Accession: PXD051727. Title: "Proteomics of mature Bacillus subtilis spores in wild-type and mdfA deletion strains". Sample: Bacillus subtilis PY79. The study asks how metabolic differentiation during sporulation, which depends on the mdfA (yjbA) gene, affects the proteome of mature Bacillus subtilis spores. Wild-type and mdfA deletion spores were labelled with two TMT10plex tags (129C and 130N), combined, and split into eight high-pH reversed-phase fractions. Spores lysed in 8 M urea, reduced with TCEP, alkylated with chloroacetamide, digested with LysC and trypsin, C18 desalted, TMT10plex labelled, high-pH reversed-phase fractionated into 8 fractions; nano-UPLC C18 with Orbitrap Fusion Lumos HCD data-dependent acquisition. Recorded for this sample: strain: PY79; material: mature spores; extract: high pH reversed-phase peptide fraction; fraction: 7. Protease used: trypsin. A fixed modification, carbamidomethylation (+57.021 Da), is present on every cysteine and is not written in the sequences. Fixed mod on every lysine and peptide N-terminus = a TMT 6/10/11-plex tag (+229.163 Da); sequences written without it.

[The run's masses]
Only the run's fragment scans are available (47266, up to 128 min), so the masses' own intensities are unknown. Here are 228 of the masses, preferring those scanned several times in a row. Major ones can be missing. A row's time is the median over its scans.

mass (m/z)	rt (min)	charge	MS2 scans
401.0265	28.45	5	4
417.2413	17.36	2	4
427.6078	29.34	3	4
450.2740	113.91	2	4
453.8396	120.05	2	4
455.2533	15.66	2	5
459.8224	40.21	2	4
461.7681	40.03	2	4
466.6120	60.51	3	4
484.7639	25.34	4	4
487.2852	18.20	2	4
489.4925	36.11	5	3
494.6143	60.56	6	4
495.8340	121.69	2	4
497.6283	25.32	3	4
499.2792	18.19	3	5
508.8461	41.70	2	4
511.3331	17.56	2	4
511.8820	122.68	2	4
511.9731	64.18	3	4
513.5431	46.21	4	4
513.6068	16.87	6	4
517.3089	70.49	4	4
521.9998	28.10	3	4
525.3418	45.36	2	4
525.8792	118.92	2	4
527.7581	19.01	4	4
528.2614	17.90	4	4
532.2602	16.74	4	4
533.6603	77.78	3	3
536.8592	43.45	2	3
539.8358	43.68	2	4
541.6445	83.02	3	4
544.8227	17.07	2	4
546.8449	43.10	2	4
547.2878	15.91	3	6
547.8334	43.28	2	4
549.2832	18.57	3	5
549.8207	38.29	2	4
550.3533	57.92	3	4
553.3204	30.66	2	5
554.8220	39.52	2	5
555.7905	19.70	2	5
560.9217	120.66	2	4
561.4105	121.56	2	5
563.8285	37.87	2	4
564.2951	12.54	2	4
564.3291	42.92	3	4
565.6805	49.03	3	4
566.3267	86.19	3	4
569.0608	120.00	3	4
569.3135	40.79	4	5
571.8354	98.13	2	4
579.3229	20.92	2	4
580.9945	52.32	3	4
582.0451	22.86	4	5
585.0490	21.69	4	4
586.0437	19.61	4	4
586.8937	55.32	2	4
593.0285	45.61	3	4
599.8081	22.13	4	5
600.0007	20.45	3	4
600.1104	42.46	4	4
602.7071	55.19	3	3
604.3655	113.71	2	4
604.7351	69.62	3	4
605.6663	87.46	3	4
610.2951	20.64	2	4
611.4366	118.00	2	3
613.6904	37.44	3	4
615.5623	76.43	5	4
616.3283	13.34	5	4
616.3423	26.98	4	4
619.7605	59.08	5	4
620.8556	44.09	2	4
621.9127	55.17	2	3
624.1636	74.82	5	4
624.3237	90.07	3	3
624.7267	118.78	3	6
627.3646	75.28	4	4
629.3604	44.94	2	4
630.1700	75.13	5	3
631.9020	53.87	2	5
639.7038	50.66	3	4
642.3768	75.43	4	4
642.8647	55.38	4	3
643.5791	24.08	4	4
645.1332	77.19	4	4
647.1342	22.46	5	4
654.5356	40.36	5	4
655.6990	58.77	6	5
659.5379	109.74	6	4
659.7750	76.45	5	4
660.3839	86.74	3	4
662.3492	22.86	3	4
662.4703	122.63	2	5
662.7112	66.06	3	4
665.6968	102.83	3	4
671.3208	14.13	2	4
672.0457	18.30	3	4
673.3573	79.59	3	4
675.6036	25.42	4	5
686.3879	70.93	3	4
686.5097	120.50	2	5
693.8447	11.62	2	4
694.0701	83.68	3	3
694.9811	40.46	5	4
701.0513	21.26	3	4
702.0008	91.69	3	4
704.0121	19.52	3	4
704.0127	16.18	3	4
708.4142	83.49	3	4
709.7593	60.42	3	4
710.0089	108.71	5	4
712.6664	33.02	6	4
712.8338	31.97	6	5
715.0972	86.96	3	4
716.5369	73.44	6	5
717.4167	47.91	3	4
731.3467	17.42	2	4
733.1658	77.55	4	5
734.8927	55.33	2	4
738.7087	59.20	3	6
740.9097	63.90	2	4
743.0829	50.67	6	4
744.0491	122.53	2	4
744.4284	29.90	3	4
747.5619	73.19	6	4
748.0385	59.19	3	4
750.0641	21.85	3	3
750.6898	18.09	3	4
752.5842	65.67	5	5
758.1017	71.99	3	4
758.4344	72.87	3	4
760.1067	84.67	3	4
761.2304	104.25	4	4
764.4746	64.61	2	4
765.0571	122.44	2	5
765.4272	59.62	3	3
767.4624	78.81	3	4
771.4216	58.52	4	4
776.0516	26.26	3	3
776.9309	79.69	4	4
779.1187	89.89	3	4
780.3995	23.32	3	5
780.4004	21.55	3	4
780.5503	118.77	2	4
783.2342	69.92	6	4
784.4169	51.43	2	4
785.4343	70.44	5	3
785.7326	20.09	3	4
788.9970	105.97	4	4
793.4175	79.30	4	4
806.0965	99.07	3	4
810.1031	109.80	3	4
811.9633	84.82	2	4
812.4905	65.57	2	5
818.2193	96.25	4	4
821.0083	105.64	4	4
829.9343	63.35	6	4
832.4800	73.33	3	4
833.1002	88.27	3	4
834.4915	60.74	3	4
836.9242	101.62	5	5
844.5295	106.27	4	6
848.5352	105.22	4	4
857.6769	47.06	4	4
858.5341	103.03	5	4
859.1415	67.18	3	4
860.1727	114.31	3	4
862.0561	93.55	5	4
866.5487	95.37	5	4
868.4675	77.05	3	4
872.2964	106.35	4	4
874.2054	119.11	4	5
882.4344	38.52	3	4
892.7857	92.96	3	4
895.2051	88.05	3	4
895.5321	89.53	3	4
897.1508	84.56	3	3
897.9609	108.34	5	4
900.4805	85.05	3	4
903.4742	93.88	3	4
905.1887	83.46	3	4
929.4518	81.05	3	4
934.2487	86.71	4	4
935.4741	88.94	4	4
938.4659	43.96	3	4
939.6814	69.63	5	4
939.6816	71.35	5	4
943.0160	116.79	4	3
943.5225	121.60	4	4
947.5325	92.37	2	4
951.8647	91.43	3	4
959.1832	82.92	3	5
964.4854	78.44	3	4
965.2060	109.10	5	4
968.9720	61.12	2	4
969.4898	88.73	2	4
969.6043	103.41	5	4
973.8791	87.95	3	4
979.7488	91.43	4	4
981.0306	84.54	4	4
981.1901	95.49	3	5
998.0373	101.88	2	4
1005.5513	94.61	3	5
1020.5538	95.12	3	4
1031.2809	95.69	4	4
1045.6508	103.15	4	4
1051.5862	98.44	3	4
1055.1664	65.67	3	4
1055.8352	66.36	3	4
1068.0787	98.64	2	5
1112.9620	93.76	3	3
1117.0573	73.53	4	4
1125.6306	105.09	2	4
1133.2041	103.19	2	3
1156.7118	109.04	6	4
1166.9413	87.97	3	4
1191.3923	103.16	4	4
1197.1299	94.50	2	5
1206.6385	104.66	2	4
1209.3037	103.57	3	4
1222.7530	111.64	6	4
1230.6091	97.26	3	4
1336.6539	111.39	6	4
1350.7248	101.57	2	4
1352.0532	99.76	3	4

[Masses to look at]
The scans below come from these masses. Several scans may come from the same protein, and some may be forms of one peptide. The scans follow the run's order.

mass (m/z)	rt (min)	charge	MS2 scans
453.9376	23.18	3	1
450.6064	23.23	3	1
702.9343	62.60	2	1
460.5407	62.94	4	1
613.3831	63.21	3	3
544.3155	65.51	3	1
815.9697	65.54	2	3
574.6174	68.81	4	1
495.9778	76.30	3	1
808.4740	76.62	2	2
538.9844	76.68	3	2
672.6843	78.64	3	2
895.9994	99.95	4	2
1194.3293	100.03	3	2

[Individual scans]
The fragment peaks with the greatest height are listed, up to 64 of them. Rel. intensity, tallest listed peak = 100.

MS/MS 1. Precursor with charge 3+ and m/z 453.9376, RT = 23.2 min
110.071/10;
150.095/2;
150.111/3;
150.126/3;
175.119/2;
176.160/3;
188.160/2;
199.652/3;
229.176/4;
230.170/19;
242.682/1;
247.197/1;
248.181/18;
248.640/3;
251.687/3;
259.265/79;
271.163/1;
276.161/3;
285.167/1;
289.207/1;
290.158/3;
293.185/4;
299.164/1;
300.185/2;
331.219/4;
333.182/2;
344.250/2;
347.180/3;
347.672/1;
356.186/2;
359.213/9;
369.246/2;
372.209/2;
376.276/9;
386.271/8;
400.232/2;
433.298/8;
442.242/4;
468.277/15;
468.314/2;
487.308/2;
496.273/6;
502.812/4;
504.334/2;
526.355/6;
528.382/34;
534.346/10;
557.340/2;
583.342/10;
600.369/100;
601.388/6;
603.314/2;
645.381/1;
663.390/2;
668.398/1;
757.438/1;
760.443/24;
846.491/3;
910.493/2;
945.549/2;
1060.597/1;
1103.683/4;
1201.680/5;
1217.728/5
Fragment matches:
y1 +K: 376.276
y2 +G: 433.298
y3 +T: 534.346
y4 +E: 663.390
y5 +P: 760.443
b1 +R: 386.271
b3 +VD: 600.369
y4-H2O: 645.381
y5-NH3++: 372.209
b2-NH3: 468.314
b3-NH3: 583.342
b6-NH3: 910.493
intact tag: 230.170
Proposed peptide: RVDPETGK (99%)
Protein: DNA-directed RNA polymerase subunit beta (rpoB, P37870)

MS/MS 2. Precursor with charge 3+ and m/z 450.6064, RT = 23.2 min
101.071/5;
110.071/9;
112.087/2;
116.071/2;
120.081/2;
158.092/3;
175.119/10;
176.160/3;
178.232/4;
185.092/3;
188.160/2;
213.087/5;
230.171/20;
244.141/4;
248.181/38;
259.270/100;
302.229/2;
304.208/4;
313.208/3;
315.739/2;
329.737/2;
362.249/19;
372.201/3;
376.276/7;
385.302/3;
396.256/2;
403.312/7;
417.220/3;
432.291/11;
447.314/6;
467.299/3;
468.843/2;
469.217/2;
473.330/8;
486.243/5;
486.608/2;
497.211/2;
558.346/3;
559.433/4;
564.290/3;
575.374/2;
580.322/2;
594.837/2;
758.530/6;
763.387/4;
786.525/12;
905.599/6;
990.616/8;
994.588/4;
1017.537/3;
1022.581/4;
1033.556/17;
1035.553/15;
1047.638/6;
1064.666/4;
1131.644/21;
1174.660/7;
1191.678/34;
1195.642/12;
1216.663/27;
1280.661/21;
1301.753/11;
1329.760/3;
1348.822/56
Fragment matches:
y1 +R: 175.119
y4 +GGQ: 417.220
y5 +F: 564.290
y7 +AQ: 763.387
b2++ +KA: 329.737
b3 +Q: 786.525
b4++ +F: 467.299
b5 +G: 990.616
b6 +G: 1047.638
y1-NH3: 158.092
a1: 559.433
a3: 758.530
Q immonium: 101.071
R-NH3 immonium: 112.087
F immonium: 120.081
intact tag: 230.171
Proposed peptide: KAQFGGQR (90%)
Protein: DNA-directed RNA polymerase subunit beta (rpoB, P37870)

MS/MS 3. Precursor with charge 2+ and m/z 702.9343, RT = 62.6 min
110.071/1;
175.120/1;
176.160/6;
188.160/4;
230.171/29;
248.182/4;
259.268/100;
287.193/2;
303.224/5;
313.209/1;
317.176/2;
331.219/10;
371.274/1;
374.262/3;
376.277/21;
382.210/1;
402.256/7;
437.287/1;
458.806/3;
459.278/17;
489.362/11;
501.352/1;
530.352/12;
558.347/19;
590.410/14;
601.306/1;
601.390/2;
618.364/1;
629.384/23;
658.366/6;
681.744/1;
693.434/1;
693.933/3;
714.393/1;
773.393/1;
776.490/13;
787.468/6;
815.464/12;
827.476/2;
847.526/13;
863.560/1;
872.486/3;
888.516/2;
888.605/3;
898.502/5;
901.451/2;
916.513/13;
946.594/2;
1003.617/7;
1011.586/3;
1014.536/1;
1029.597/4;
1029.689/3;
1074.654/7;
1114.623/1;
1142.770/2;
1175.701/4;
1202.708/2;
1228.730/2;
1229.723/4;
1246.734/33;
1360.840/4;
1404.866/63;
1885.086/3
Fragment matches:
y1 +K: 376.277
y2 +I: 489.362
y3 +T: 590.410
y4 +W: 776.490
y5 +A: 847.526
y6 +V: 946.594
y7 +G: 1003.617
y8 +A: 1074.654
b1 +T: 331.219
b2 +A: 402.256
b3 +G: 459.278
b4 +V: 558.347
b5 +A: 629.384
b6 +W: 815.464
b7 +T: 916.513
b8 +I: 1029.597
b7-H2O: 898.502
b8-H2O: 1011.586
a1: 303.224
a2: 374.262
a4: 530.352
a5: 601.390
a6: 787.468
a7: 888.516
precursor-H2O++: 693.933
precursor: 1404.866
intact tag: 230.171
Proposed peptide: TAGVAWTIK (99%)
Protein: Pyrophosphatase PpaX (ppaX, Q9JMQ2)

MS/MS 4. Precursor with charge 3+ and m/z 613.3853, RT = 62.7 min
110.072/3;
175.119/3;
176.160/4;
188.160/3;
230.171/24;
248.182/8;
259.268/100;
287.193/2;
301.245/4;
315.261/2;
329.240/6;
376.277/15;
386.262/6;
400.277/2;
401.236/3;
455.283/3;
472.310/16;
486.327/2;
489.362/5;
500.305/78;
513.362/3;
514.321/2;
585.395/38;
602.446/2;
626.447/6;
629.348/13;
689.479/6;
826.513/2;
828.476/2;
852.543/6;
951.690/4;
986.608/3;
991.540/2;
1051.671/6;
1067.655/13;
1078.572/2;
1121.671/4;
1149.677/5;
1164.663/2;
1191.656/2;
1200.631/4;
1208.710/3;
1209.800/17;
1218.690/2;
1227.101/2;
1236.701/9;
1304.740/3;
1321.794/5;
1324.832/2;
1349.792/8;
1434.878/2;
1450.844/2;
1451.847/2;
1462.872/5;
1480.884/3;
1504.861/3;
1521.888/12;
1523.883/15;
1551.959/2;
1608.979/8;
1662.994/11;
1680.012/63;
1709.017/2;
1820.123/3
Fragment matches:
y1 +K: 376.277
y2 +L: 489.362
y3 +L: 602.446
y4 +S: 689.479
y5 +Y: 852.543
y6 +K: 1209.800
y7 +D: 1324.832
y9 +NL: 1551.959
b1 +G: 287.193
b2 +N: 401.236
b3 +L: 514.321
b4 +D: 629.348
b5 +K: 986.608
b6 +Y: 1149.677
b7 +S: 1236.701
b8 +L: 1349.792
b9 +L: 1462.872
b7-H2O: 1218.690
a3: 486.327
a6: 1121.671
a7: 1208.710
a8: 1321.794
a9: 1434.878
intact tag: 230.171
Proposed peptide: GNLDKYSLLK (99%)
Protein: DNA-directed RNA polymerase subunit beta (rpoB, P37870)

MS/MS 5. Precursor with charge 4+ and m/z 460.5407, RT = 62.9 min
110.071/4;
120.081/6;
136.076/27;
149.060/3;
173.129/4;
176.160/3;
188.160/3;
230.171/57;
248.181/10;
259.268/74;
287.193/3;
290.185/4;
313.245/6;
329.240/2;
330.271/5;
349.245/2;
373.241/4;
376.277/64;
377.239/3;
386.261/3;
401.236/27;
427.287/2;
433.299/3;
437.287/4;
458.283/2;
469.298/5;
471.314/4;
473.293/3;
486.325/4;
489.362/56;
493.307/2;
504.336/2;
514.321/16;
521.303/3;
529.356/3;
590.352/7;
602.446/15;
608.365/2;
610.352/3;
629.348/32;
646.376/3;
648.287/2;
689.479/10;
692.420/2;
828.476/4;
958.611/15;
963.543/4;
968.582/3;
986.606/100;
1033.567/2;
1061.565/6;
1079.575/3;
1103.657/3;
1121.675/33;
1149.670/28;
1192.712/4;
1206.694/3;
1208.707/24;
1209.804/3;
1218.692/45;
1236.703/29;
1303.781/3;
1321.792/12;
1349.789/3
Fragment matches:
y1 +K: 376.277
y2 +L: 489.362
y3 +L: 602.446
y4 +S: 689.479
y6 +KY: 1209.804
b1 +G: 287.193
b2 +N: 401.236
b3 +L: 514.321
b4 +D: 629.348
b5 +K: 986.606
b6 +Y: 1149.670
b7 +S: 1236.703
b8 +L: 1349.789
b7-H2O: 1218.692
a2: 373.241
a3: 486.325
a5: 958.611
a6: 1121.675
a7: 1208.707
a8: 1321.792
int. DK: 473.293
int. KYS-H2O: 590.352
int. KYS: 608.365
Y immonium: 136.076
intact tag: 230.171
Proposed peptide: GNLDKYSLLK at M+1 (99%)
Protein: DNA-directed RNA polymerase subunit beta (rpoB, P37870)

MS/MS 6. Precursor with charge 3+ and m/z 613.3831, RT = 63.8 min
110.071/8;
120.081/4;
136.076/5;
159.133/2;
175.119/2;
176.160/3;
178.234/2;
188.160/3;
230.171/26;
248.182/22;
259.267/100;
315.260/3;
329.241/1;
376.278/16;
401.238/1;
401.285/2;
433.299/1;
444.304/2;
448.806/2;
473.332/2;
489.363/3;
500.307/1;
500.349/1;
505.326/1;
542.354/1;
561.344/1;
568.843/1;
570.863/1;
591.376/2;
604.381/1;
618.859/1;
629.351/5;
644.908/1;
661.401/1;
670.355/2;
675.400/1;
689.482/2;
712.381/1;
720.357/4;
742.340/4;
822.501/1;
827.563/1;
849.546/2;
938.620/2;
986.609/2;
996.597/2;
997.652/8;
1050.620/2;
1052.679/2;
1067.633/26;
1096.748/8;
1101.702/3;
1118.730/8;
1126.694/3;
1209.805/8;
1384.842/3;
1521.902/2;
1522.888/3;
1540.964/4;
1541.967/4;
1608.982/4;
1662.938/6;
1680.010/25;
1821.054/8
Same precursor as scan 4. The peaks in common include scan 4's b2, b4, b5, y1, y2, y4 and y6.
Fragment matches:
y1 +K: 376.278
y2 +L: 489.363
y4 +SL: 689.482
y6 +KY: 1209.805
b2 +GN: 401.238
b4 +LD: 629.351
b5 +K: 986.609
b7++ +YS: 618.859
b8++ +L: 675.400
Y immonium: 136.076
intact tag: 230.171
Proposed peptide: GNLDKYSLLK (90%)
Protein: DNA-directed RNA polymerase subunit beta (rpoB, P37870)

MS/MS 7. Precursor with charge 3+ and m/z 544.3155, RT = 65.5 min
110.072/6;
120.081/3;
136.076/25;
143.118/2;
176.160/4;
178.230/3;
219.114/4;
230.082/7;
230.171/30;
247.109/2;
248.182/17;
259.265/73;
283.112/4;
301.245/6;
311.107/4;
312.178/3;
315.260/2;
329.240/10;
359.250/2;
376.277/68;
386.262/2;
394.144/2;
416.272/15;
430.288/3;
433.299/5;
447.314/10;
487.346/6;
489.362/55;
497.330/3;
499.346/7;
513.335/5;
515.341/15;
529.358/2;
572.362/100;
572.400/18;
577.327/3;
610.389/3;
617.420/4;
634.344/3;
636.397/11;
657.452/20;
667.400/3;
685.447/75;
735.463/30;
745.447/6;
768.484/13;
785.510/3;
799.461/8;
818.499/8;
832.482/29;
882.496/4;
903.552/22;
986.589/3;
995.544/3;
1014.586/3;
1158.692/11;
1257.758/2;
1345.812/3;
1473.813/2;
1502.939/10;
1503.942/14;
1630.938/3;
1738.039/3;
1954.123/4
Fragment matches:
y1 +K: 376.277
y2 +I: 489.362
y3 +M(ox): 636.397
y4 +Y: 799.461
b1 +V: 329.240
b2 +S: 416.272
b3 +V: 515.341
b4 +G: 572.362
b5 +I: 685.447
b6 +M(ox): 832.482
b7 +Y: 995.544
y1-NH3: 359.250
y3-CH4SO: 572.400
y4-CH4SO: 735.463
y5-CH4SO: 882.496
b3-H2O: 497.330
b6-CH4SO: 768.484
a1: 301.245
a3: 487.346
a5: 657.452
precursor: 1630.938
int. M(ox)Y-CO: 283.112
int. M(ox)Y: 311.107
Y immonium: 136.076
intact tag: 230.171
Proposed peptide: VSVGIM(ox)YM(ox)IK (99%)
Protein: DNA-directed RNA polymerase subunit beta (rpoB, P37870)

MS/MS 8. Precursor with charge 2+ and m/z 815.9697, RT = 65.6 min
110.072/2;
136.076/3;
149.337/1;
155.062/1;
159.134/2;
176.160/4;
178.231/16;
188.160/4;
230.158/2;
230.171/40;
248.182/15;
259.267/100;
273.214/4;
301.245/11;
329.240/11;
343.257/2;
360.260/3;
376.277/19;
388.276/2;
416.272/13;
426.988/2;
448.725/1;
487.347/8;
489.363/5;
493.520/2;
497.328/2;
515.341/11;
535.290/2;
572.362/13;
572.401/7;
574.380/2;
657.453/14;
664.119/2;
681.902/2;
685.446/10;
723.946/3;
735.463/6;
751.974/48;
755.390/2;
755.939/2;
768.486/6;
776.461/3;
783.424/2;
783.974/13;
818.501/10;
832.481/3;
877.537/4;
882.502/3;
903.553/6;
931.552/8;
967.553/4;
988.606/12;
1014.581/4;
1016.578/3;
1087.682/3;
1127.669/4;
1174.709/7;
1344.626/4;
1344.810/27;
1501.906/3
The same neutral mass as scan 7, at another charge and at about the same time. Shared peaks include that scan's b1, b2, b3, b4, b5, b6, y1 and y2.
Fragment matches:
y1 +K: 376.277
y2 +I: 489.363
b1 +V: 329.240
b2 +S: 416.272
b3 +V: 515.341
b4 +G: 572.362
b5 +I: 685.446
b6 +M(ox): 832.481
y3-CH4SO: 572.401
y4-CH4SO: 735.463
y5-CH4SO: 882.502
b3-H2O: 497.328
b6-CH4SO: 768.486
b7-CH4SO: 931.552
a1: 301.245
a2: 388.276
a3: 487.347
a5: 657.453
precursor-CH4SO++: 783.974
Y immonium: 136.076
intact tag: 230.171
Proposed peptide: VSVGIM(ox)YM(ox)IK (99%)
Protein: DNA-directed RNA polymerase subunit beta (rpoB, P37870)

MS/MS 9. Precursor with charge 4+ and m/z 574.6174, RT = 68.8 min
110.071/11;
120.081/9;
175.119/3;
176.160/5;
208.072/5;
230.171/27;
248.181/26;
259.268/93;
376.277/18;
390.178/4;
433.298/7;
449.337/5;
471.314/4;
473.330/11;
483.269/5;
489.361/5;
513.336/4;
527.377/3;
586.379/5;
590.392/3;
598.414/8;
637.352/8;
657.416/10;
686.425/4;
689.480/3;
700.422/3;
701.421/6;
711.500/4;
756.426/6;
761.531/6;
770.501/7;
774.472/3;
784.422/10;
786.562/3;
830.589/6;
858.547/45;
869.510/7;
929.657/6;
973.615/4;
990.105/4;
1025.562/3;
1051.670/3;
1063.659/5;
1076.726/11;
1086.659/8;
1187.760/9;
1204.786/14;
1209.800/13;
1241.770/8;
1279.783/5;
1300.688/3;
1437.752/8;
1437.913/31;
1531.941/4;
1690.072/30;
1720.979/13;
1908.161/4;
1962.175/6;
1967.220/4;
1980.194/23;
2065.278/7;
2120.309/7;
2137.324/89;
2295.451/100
Relative to scan 4, the neutral mass is about 457.31 Da heavier. The peaks in common include that scan's y1, y2, y4 and y6. Moved by the same mass: scan 4's b2 to 858.547 (b4 here), b4 to 1086.659 (b6 here).
Fragment matches:
y1 +K: 376.277
y2 +L: 489.361
y4 +SL: 689.480
y6 +KY: 1209.800
y8 +LD: 1437.913
y11 +KGN(deam): 1967.220
b4: 858.547
b6 +LD: 1086.659
precursor: 2295.451
intact tag: 230.171
Proposed peptide: VKGN(deam)LDKYSLLK (98%)
Protein: DNA-directed RNA polymerase subunit beta (rpoB, P37870)

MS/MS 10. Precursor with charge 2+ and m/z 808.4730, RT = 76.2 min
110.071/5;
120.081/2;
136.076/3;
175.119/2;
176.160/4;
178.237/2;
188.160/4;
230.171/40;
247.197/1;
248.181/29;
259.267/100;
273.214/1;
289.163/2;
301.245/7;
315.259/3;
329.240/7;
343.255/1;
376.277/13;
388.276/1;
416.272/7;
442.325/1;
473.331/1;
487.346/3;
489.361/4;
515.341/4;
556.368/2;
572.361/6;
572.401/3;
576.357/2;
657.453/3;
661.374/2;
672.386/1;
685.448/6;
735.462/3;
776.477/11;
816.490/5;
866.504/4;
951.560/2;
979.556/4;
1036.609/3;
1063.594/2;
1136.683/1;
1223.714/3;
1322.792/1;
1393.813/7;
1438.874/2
Fragment matches:
y1 +K: 376.277
y2 +I: 489.361
b1 +V: 329.240
b2 +S: 416.272
b3 +V: 515.341
b4 +G: 572.361
b5 +I: 685.448
b6 +M: 816.490
b7 +Y: 979.556
y3-CH4SO: 572.401
y4-CH4SO: 735.462
y5-CH4SO: 866.504
y7-CH4SO: 1036.609
a1: 301.245
a2: 388.276
a3: 487.346
a5: 657.453
a7: 951.560
Y immonium: 136.076
intact tag: 230.171
Proposed peptide: VSVGIMYM(ox)IK at M+1 (99%)
Protein: DNA-directed RNA polymerase subunit beta (rpoB, P37870)

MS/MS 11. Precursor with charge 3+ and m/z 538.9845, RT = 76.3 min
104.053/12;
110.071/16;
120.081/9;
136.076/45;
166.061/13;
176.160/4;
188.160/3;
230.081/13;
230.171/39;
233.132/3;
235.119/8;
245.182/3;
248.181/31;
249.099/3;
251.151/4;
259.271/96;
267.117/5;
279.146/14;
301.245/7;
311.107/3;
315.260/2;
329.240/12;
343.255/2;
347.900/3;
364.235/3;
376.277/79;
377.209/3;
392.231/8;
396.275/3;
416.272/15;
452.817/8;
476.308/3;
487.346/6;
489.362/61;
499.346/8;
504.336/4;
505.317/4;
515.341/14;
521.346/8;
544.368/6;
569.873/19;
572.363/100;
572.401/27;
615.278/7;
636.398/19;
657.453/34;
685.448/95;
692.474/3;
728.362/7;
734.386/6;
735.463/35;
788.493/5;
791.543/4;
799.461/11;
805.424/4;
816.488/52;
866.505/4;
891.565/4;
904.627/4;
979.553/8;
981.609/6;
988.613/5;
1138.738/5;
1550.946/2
Against scan 7, the neutral mass is about 15.99 Da lighter. Shared peaks include scan 7's b2, b3, b4, b5, y1, y2, y3 and y4. Shifted by that mass: that scan's b6 to 816.488, b7 to 979.553.
Fragment matches:
y1 +K: 376.277
y2 +I: 489.362
y2++: 245.182
y3 +M(ox): 636.398
y4 +Y: 799.461
b1 +V: 329.240
b2 +S: 416.272
b3 +V: 515.341
b4 +G: 572.363
b5 +I: 685.448
b6 +M: 816.488
b7 +Y: 979.553
y3-CH4SO: 572.401
y4-CH4SO: 735.463
y5-CH4SO: 866.505
a1: 301.245
a3: 487.346
a4: 544.368
a5: 657.453
a6: 788.493
int. YM(ox): 311.107
M immonium: 104.053
Y immonium: 136.076
intact tag: 230.171
Proposed peptide: VSVGIMYM(ox)IK (99%)
Protein: DNA-directed RNA polymerase subunit beta (rpoB, P37870)

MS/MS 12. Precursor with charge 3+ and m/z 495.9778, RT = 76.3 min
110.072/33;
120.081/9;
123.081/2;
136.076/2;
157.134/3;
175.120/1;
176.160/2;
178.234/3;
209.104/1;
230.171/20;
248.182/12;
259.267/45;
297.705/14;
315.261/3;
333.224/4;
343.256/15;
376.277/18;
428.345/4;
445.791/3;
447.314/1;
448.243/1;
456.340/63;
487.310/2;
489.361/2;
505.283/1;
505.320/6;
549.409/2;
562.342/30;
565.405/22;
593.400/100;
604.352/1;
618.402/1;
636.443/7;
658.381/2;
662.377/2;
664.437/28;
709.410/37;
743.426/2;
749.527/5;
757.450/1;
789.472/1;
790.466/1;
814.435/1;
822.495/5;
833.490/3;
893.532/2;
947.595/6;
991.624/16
Fragment matches:
y1 +K: 376.277
y2 +E: 505.320
y3 +G: 562.342
y4 +F: 709.410
y5 +I: 822.495
y6 +A: 893.532
b1 +L: 343.256
b2 +L: 456.340
b3 +H: 593.400
b4 +A: 664.437
y2-H2O: 487.310
a1: 315.261
a2: 428.345
a3: 565.405
a4: 636.443
int. HA: 209.104
H immonium: 110.072
F immonium: 120.081
intact tag: 230.171
Proposed peptide: LLHAIFGEK (99%)
Protein: DNA-directed RNA polymerase subunit beta (rpoB, P37870)

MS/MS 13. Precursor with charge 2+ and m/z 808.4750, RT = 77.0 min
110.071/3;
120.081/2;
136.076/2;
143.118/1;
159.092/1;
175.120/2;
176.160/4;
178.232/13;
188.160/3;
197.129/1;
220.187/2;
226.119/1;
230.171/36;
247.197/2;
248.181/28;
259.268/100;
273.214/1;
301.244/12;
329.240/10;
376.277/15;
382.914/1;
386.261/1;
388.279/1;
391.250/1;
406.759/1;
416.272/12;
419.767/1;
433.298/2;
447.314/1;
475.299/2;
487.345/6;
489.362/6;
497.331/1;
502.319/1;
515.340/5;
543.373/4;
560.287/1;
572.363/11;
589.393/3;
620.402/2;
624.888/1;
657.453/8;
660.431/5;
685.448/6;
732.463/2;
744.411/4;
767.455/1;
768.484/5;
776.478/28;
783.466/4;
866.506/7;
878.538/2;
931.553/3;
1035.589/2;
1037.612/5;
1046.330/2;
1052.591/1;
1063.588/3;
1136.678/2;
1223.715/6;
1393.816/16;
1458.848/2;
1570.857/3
Fragment matches:
y1 +K: 376.277
y2 +I: 489.362
y3 +M: 620.402
y4 +Y: 783.466
b1 +V: 329.240
b2 +S: 416.272
b3 +V: 515.340
b4 +G: 572.363
b5 +I: 685.448
y5-CH4SO: 866.506
b3-H2O: 497.331
b6-CH4SO: 768.484
b7-CH4SO: 931.553
a1: 301.244
a2: 388.279
a3: 487.345
a5: 657.453
Y immonium: 136.076
intact tag: 230.171
Proposed peptide: VSVGIM(ox)YMIK at M+1 (99%)
Protein: DNA-directed RNA polymerase subunit beta (rpoB, P37870)

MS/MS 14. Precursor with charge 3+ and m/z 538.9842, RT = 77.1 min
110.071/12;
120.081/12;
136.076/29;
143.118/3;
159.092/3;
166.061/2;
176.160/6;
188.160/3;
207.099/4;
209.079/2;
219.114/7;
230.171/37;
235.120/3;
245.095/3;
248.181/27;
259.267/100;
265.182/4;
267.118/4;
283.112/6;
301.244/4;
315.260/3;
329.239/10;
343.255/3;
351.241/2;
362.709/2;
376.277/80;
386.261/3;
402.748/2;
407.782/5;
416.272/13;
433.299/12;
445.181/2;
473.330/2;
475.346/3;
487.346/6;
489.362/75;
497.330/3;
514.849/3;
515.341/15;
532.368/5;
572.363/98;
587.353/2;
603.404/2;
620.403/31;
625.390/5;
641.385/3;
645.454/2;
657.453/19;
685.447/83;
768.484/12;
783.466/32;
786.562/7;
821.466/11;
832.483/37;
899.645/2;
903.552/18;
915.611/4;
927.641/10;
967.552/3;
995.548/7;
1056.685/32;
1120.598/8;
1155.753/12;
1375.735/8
The same precursor as scan 11. A modification may sit on another residue here, which would move the fragments between the two sites. The peaks in common include that scan's b1, b2, b3, b4, b5, y1 and y2.
Fragment matches:
y1 +K: 376.277
y2 +I: 489.362
y3 +M: 620.403
y4 +Y: 783.466
b1 +V: 329.239
b2 +S: 416.272
b3 +V: 515.341
b4 +G: 572.363
b5 +I: 685.447
b6 +M(ox): 832.483
b7 +Y: 995.548
b3-H2O: 497.330
b6-CH4SO: 768.484
a1: 301.244
a3: 487.346
a5: 657.453
a7: 967.552
Y immonium: 136.076
intact tag: 230.171
Proposed peptide: VSVGIM(ox)YMIK (99%)
Protein: DNA-directed RNA polymerase subunit beta (rpoB, P37870)
Likely interfering peptide: KNLIEVPM(ox)VGTTIPHEIIGR (5+, m/z 539.12): y5 587.353, y7 821.466, b4 927.641, b5 1056.685, b6 1155.753

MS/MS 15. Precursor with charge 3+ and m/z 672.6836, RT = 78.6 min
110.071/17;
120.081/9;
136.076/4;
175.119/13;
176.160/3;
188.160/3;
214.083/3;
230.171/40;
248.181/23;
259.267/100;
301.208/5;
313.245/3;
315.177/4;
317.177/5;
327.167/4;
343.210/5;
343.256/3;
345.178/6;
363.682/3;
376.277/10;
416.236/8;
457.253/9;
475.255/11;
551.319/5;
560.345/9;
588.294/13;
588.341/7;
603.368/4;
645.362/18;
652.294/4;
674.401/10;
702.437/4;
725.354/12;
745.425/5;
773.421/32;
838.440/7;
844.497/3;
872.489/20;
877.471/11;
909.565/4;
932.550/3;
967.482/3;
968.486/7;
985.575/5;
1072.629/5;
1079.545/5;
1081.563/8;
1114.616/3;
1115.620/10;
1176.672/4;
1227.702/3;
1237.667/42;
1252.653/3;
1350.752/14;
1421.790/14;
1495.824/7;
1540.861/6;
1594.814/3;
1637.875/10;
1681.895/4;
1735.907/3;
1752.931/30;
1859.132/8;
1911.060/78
Fragment matches:
y1 +R: 175.119
y6: 652.294
b2 +MN: 475.255
b3 +I: 588.341
b4 +G: 645.362
b5 +Q: 773.421
b6 +V: 872.489
b7 +L: 985.575
b8 +E: 1114.616
b9 +L: 1227.702
y6-CH4SO: 588.294
y7-CH4SO: 725.354
y8-CH4SO: 838.440
y9-CH4SO: 967.482
a3: 560.345
a5: 745.425
a6: 844.497
H immonium: 110.071
intact tag: 230.171
Proposed peptide: MNIGQVLELHM(ox)GMAAR (50%) or MNIGQVLELHMGM(ox)AAR (45%)
Protein: DNA-directed RNA polymerase subunit beta (rpoB, P37870)

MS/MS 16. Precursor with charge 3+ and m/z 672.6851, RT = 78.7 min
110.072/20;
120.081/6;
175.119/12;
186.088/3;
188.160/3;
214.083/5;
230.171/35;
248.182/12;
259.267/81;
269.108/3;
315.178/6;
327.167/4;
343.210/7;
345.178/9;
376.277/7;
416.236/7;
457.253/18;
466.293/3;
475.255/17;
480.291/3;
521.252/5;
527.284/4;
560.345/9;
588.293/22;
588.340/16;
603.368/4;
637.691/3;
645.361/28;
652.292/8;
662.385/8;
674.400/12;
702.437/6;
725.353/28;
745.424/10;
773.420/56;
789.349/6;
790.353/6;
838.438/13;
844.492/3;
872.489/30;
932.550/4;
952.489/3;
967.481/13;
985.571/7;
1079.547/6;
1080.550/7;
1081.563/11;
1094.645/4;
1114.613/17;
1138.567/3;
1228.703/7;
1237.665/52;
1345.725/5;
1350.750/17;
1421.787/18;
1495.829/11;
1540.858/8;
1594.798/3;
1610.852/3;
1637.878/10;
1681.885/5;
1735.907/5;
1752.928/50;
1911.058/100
Fragment matches:
y1 +R: 175.119
y5: 521.252
y6 +M: 652.292
y7 +H: 789.349
b2 +MN: 475.255
b3 +I: 588.340
b4 +G: 645.361
b5 +Q: 773.420
b6 +V: 872.489
b7 +L: 985.571
b8 +E: 1114.613
y5-CH4SO: 457.253
y6-CH4SO: 588.293
y7-CH4SO: 725.353
y8-CH4SO: 838.438
y9-CH4SO: 967.481
a3: 560.345
a5: 745.424
a6: 844.492
H immonium: 110.072
intact tag: 230.171
Proposed peptide: MNIGQVLELHMGM(ox)AAR (95%)
Protein: DNA-directed RNA polymerase subunit beta (rpoB, P37870)

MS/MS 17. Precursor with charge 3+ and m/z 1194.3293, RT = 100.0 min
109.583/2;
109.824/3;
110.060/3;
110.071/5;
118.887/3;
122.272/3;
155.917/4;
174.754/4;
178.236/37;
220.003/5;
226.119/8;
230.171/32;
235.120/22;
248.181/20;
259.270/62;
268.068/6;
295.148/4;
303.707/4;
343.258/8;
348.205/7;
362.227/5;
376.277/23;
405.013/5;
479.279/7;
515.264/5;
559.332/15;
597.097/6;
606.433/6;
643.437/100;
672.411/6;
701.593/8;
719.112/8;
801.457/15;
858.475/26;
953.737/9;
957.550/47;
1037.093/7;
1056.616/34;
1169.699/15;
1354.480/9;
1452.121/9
Fragment matches:
y1 +K: 376.277
y4 +PGI: 643.437
b1 +L: 343.258
b3 +SE: 559.332
b4 +I: 672.411
b5 +E: 801.457
b6 +G: 858.475
b7 +V: 957.550
b8 +V: 1056.616
b9 +I: 1169.699
int. PQ: 226.119
int. PH: 235.120
int. PHI: 348.205
H immonium: 110.071
intact tag: 230.171
Proposed peptide: LSEIEGVVINTPQM(ox)NSAPHIINFSVPGIK at M+2 (75%)
Protein: Putative cysteine desulfurase IscS 2 (iscS2, O34874), if the peptide is right

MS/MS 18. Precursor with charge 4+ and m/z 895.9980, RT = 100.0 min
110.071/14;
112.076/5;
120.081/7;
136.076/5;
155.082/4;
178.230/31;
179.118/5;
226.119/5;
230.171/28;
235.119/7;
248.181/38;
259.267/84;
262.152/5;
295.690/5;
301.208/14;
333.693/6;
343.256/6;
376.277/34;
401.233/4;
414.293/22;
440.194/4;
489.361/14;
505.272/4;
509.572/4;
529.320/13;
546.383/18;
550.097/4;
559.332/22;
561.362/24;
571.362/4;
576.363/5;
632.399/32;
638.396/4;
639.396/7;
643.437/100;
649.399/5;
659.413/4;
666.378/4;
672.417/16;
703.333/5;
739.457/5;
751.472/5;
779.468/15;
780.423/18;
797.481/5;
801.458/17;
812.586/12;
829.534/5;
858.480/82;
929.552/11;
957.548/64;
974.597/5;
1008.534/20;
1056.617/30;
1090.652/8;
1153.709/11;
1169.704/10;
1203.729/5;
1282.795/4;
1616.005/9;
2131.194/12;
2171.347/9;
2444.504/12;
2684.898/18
Fragment matches:
y1 +K: 376.277
y2 +I: 489.361
y3 +G: 546.383
y4 +P: 643.437
y6 +SV: 829.534
y8 +NF: 1090.652
y9 +I: 1203.729
b1 +L: 343.256
b3 +SE: 559.332
b4 +I: 672.417
b5 +E: 801.458
b6 +G: 858.480
b7 +V: 957.548
b8 +V: 1056.617
b9 +I: 1169.704
y18-CH4SO: 2131.194
a7: 929.552
int. PG: 155.082
int. PQ: 226.119
int. PH: 235.119
H immonium: 110.071
F immonium: 120.081
intact tag: 230.171
Proposed peptide: LSEIEGVVINTPQM(ox)NSAPHIINFSVPGIK at M+2 (80%)
Protein: Putative cysteine desulfurase IscS 2 (iscS2, O34874), if the peptide is right

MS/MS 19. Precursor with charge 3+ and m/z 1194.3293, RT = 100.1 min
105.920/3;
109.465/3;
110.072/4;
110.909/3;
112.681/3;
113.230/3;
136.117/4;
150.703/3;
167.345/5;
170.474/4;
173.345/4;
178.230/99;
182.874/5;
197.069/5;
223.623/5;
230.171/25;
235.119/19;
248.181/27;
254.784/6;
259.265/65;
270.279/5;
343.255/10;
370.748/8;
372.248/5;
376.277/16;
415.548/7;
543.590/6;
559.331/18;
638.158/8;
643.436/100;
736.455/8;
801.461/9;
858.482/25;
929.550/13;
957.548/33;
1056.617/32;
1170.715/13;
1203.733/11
Fragment matches:
y1 +K: 376.277
y4 +PGI: 643.436
y9: 1203.733
b1 +L: 343.255
b3 +SE: 559.331
b5 +IE: 801.461
b6 +G: 858.482
b7 +V: 957.548
b8 +V: 1056.617
a7: 929.550
int. PH: 235.119
H immonium: 110.072
intact tag: 230.171
Proposed peptide: LSEIEGVVINTPQM(ox)NSAPHIINFSVPGIK at M+2 (75%)
Protein: Putative cysteine desulfurase IscS 2 (iscS2, O34874), if the peptide is right

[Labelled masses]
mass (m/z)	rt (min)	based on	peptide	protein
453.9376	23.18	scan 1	RVDPETGK	rpoB
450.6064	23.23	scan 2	KAQFGGQR	rpoB
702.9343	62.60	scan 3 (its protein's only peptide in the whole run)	TAGVAWTIK	ppaX (rests on one peptide)
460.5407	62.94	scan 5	GNLDKYSLLK at M+1	rpoB
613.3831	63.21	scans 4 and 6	GNLDKYSLLK	rpoB
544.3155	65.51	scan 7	VSVGIM(ox)YM(ox)IK	rpoB
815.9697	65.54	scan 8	VSVGIM(ox)YM(ox)IK	rpoB
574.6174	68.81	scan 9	VKGN(deam)LDKYSLLK	rpoB
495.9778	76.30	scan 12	LLHAIFGEK	rpoB
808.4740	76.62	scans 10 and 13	VSVGIM(ox)YMIK at M+1	rpoB
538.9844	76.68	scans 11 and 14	VSVGIM(ox)YMIK	rpoB
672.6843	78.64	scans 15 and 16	MNIGQVLELHMGM(ox)AAR	rpoB
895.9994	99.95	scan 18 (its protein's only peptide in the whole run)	LSEIEGVVINTPQM(ox)NSAPHIINFSVPGIK at M+2 (uncertain)	iscS2, if the peptide is right (rests on one peptide)
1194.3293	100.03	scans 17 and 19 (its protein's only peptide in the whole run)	LSEIEGVVINTPQM(ox)NSAPHIINFSVPGIK at M+2 (uncertain)	iscS2, if the peptide is right (rests on one peptide)

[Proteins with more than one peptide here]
- Scans 1, 2, 4, 5, 6, 7, 8, 9, 10, 11, 12, 13, 14, 15 and 16: 7 peptides of DNA-directed RNA polymerase subunit beta (rpoB, P37870). These scans cover residues 549-556, 703-714, 860-868, 966-981, 1030-1039 and 1067-1074 of its 1193 residues.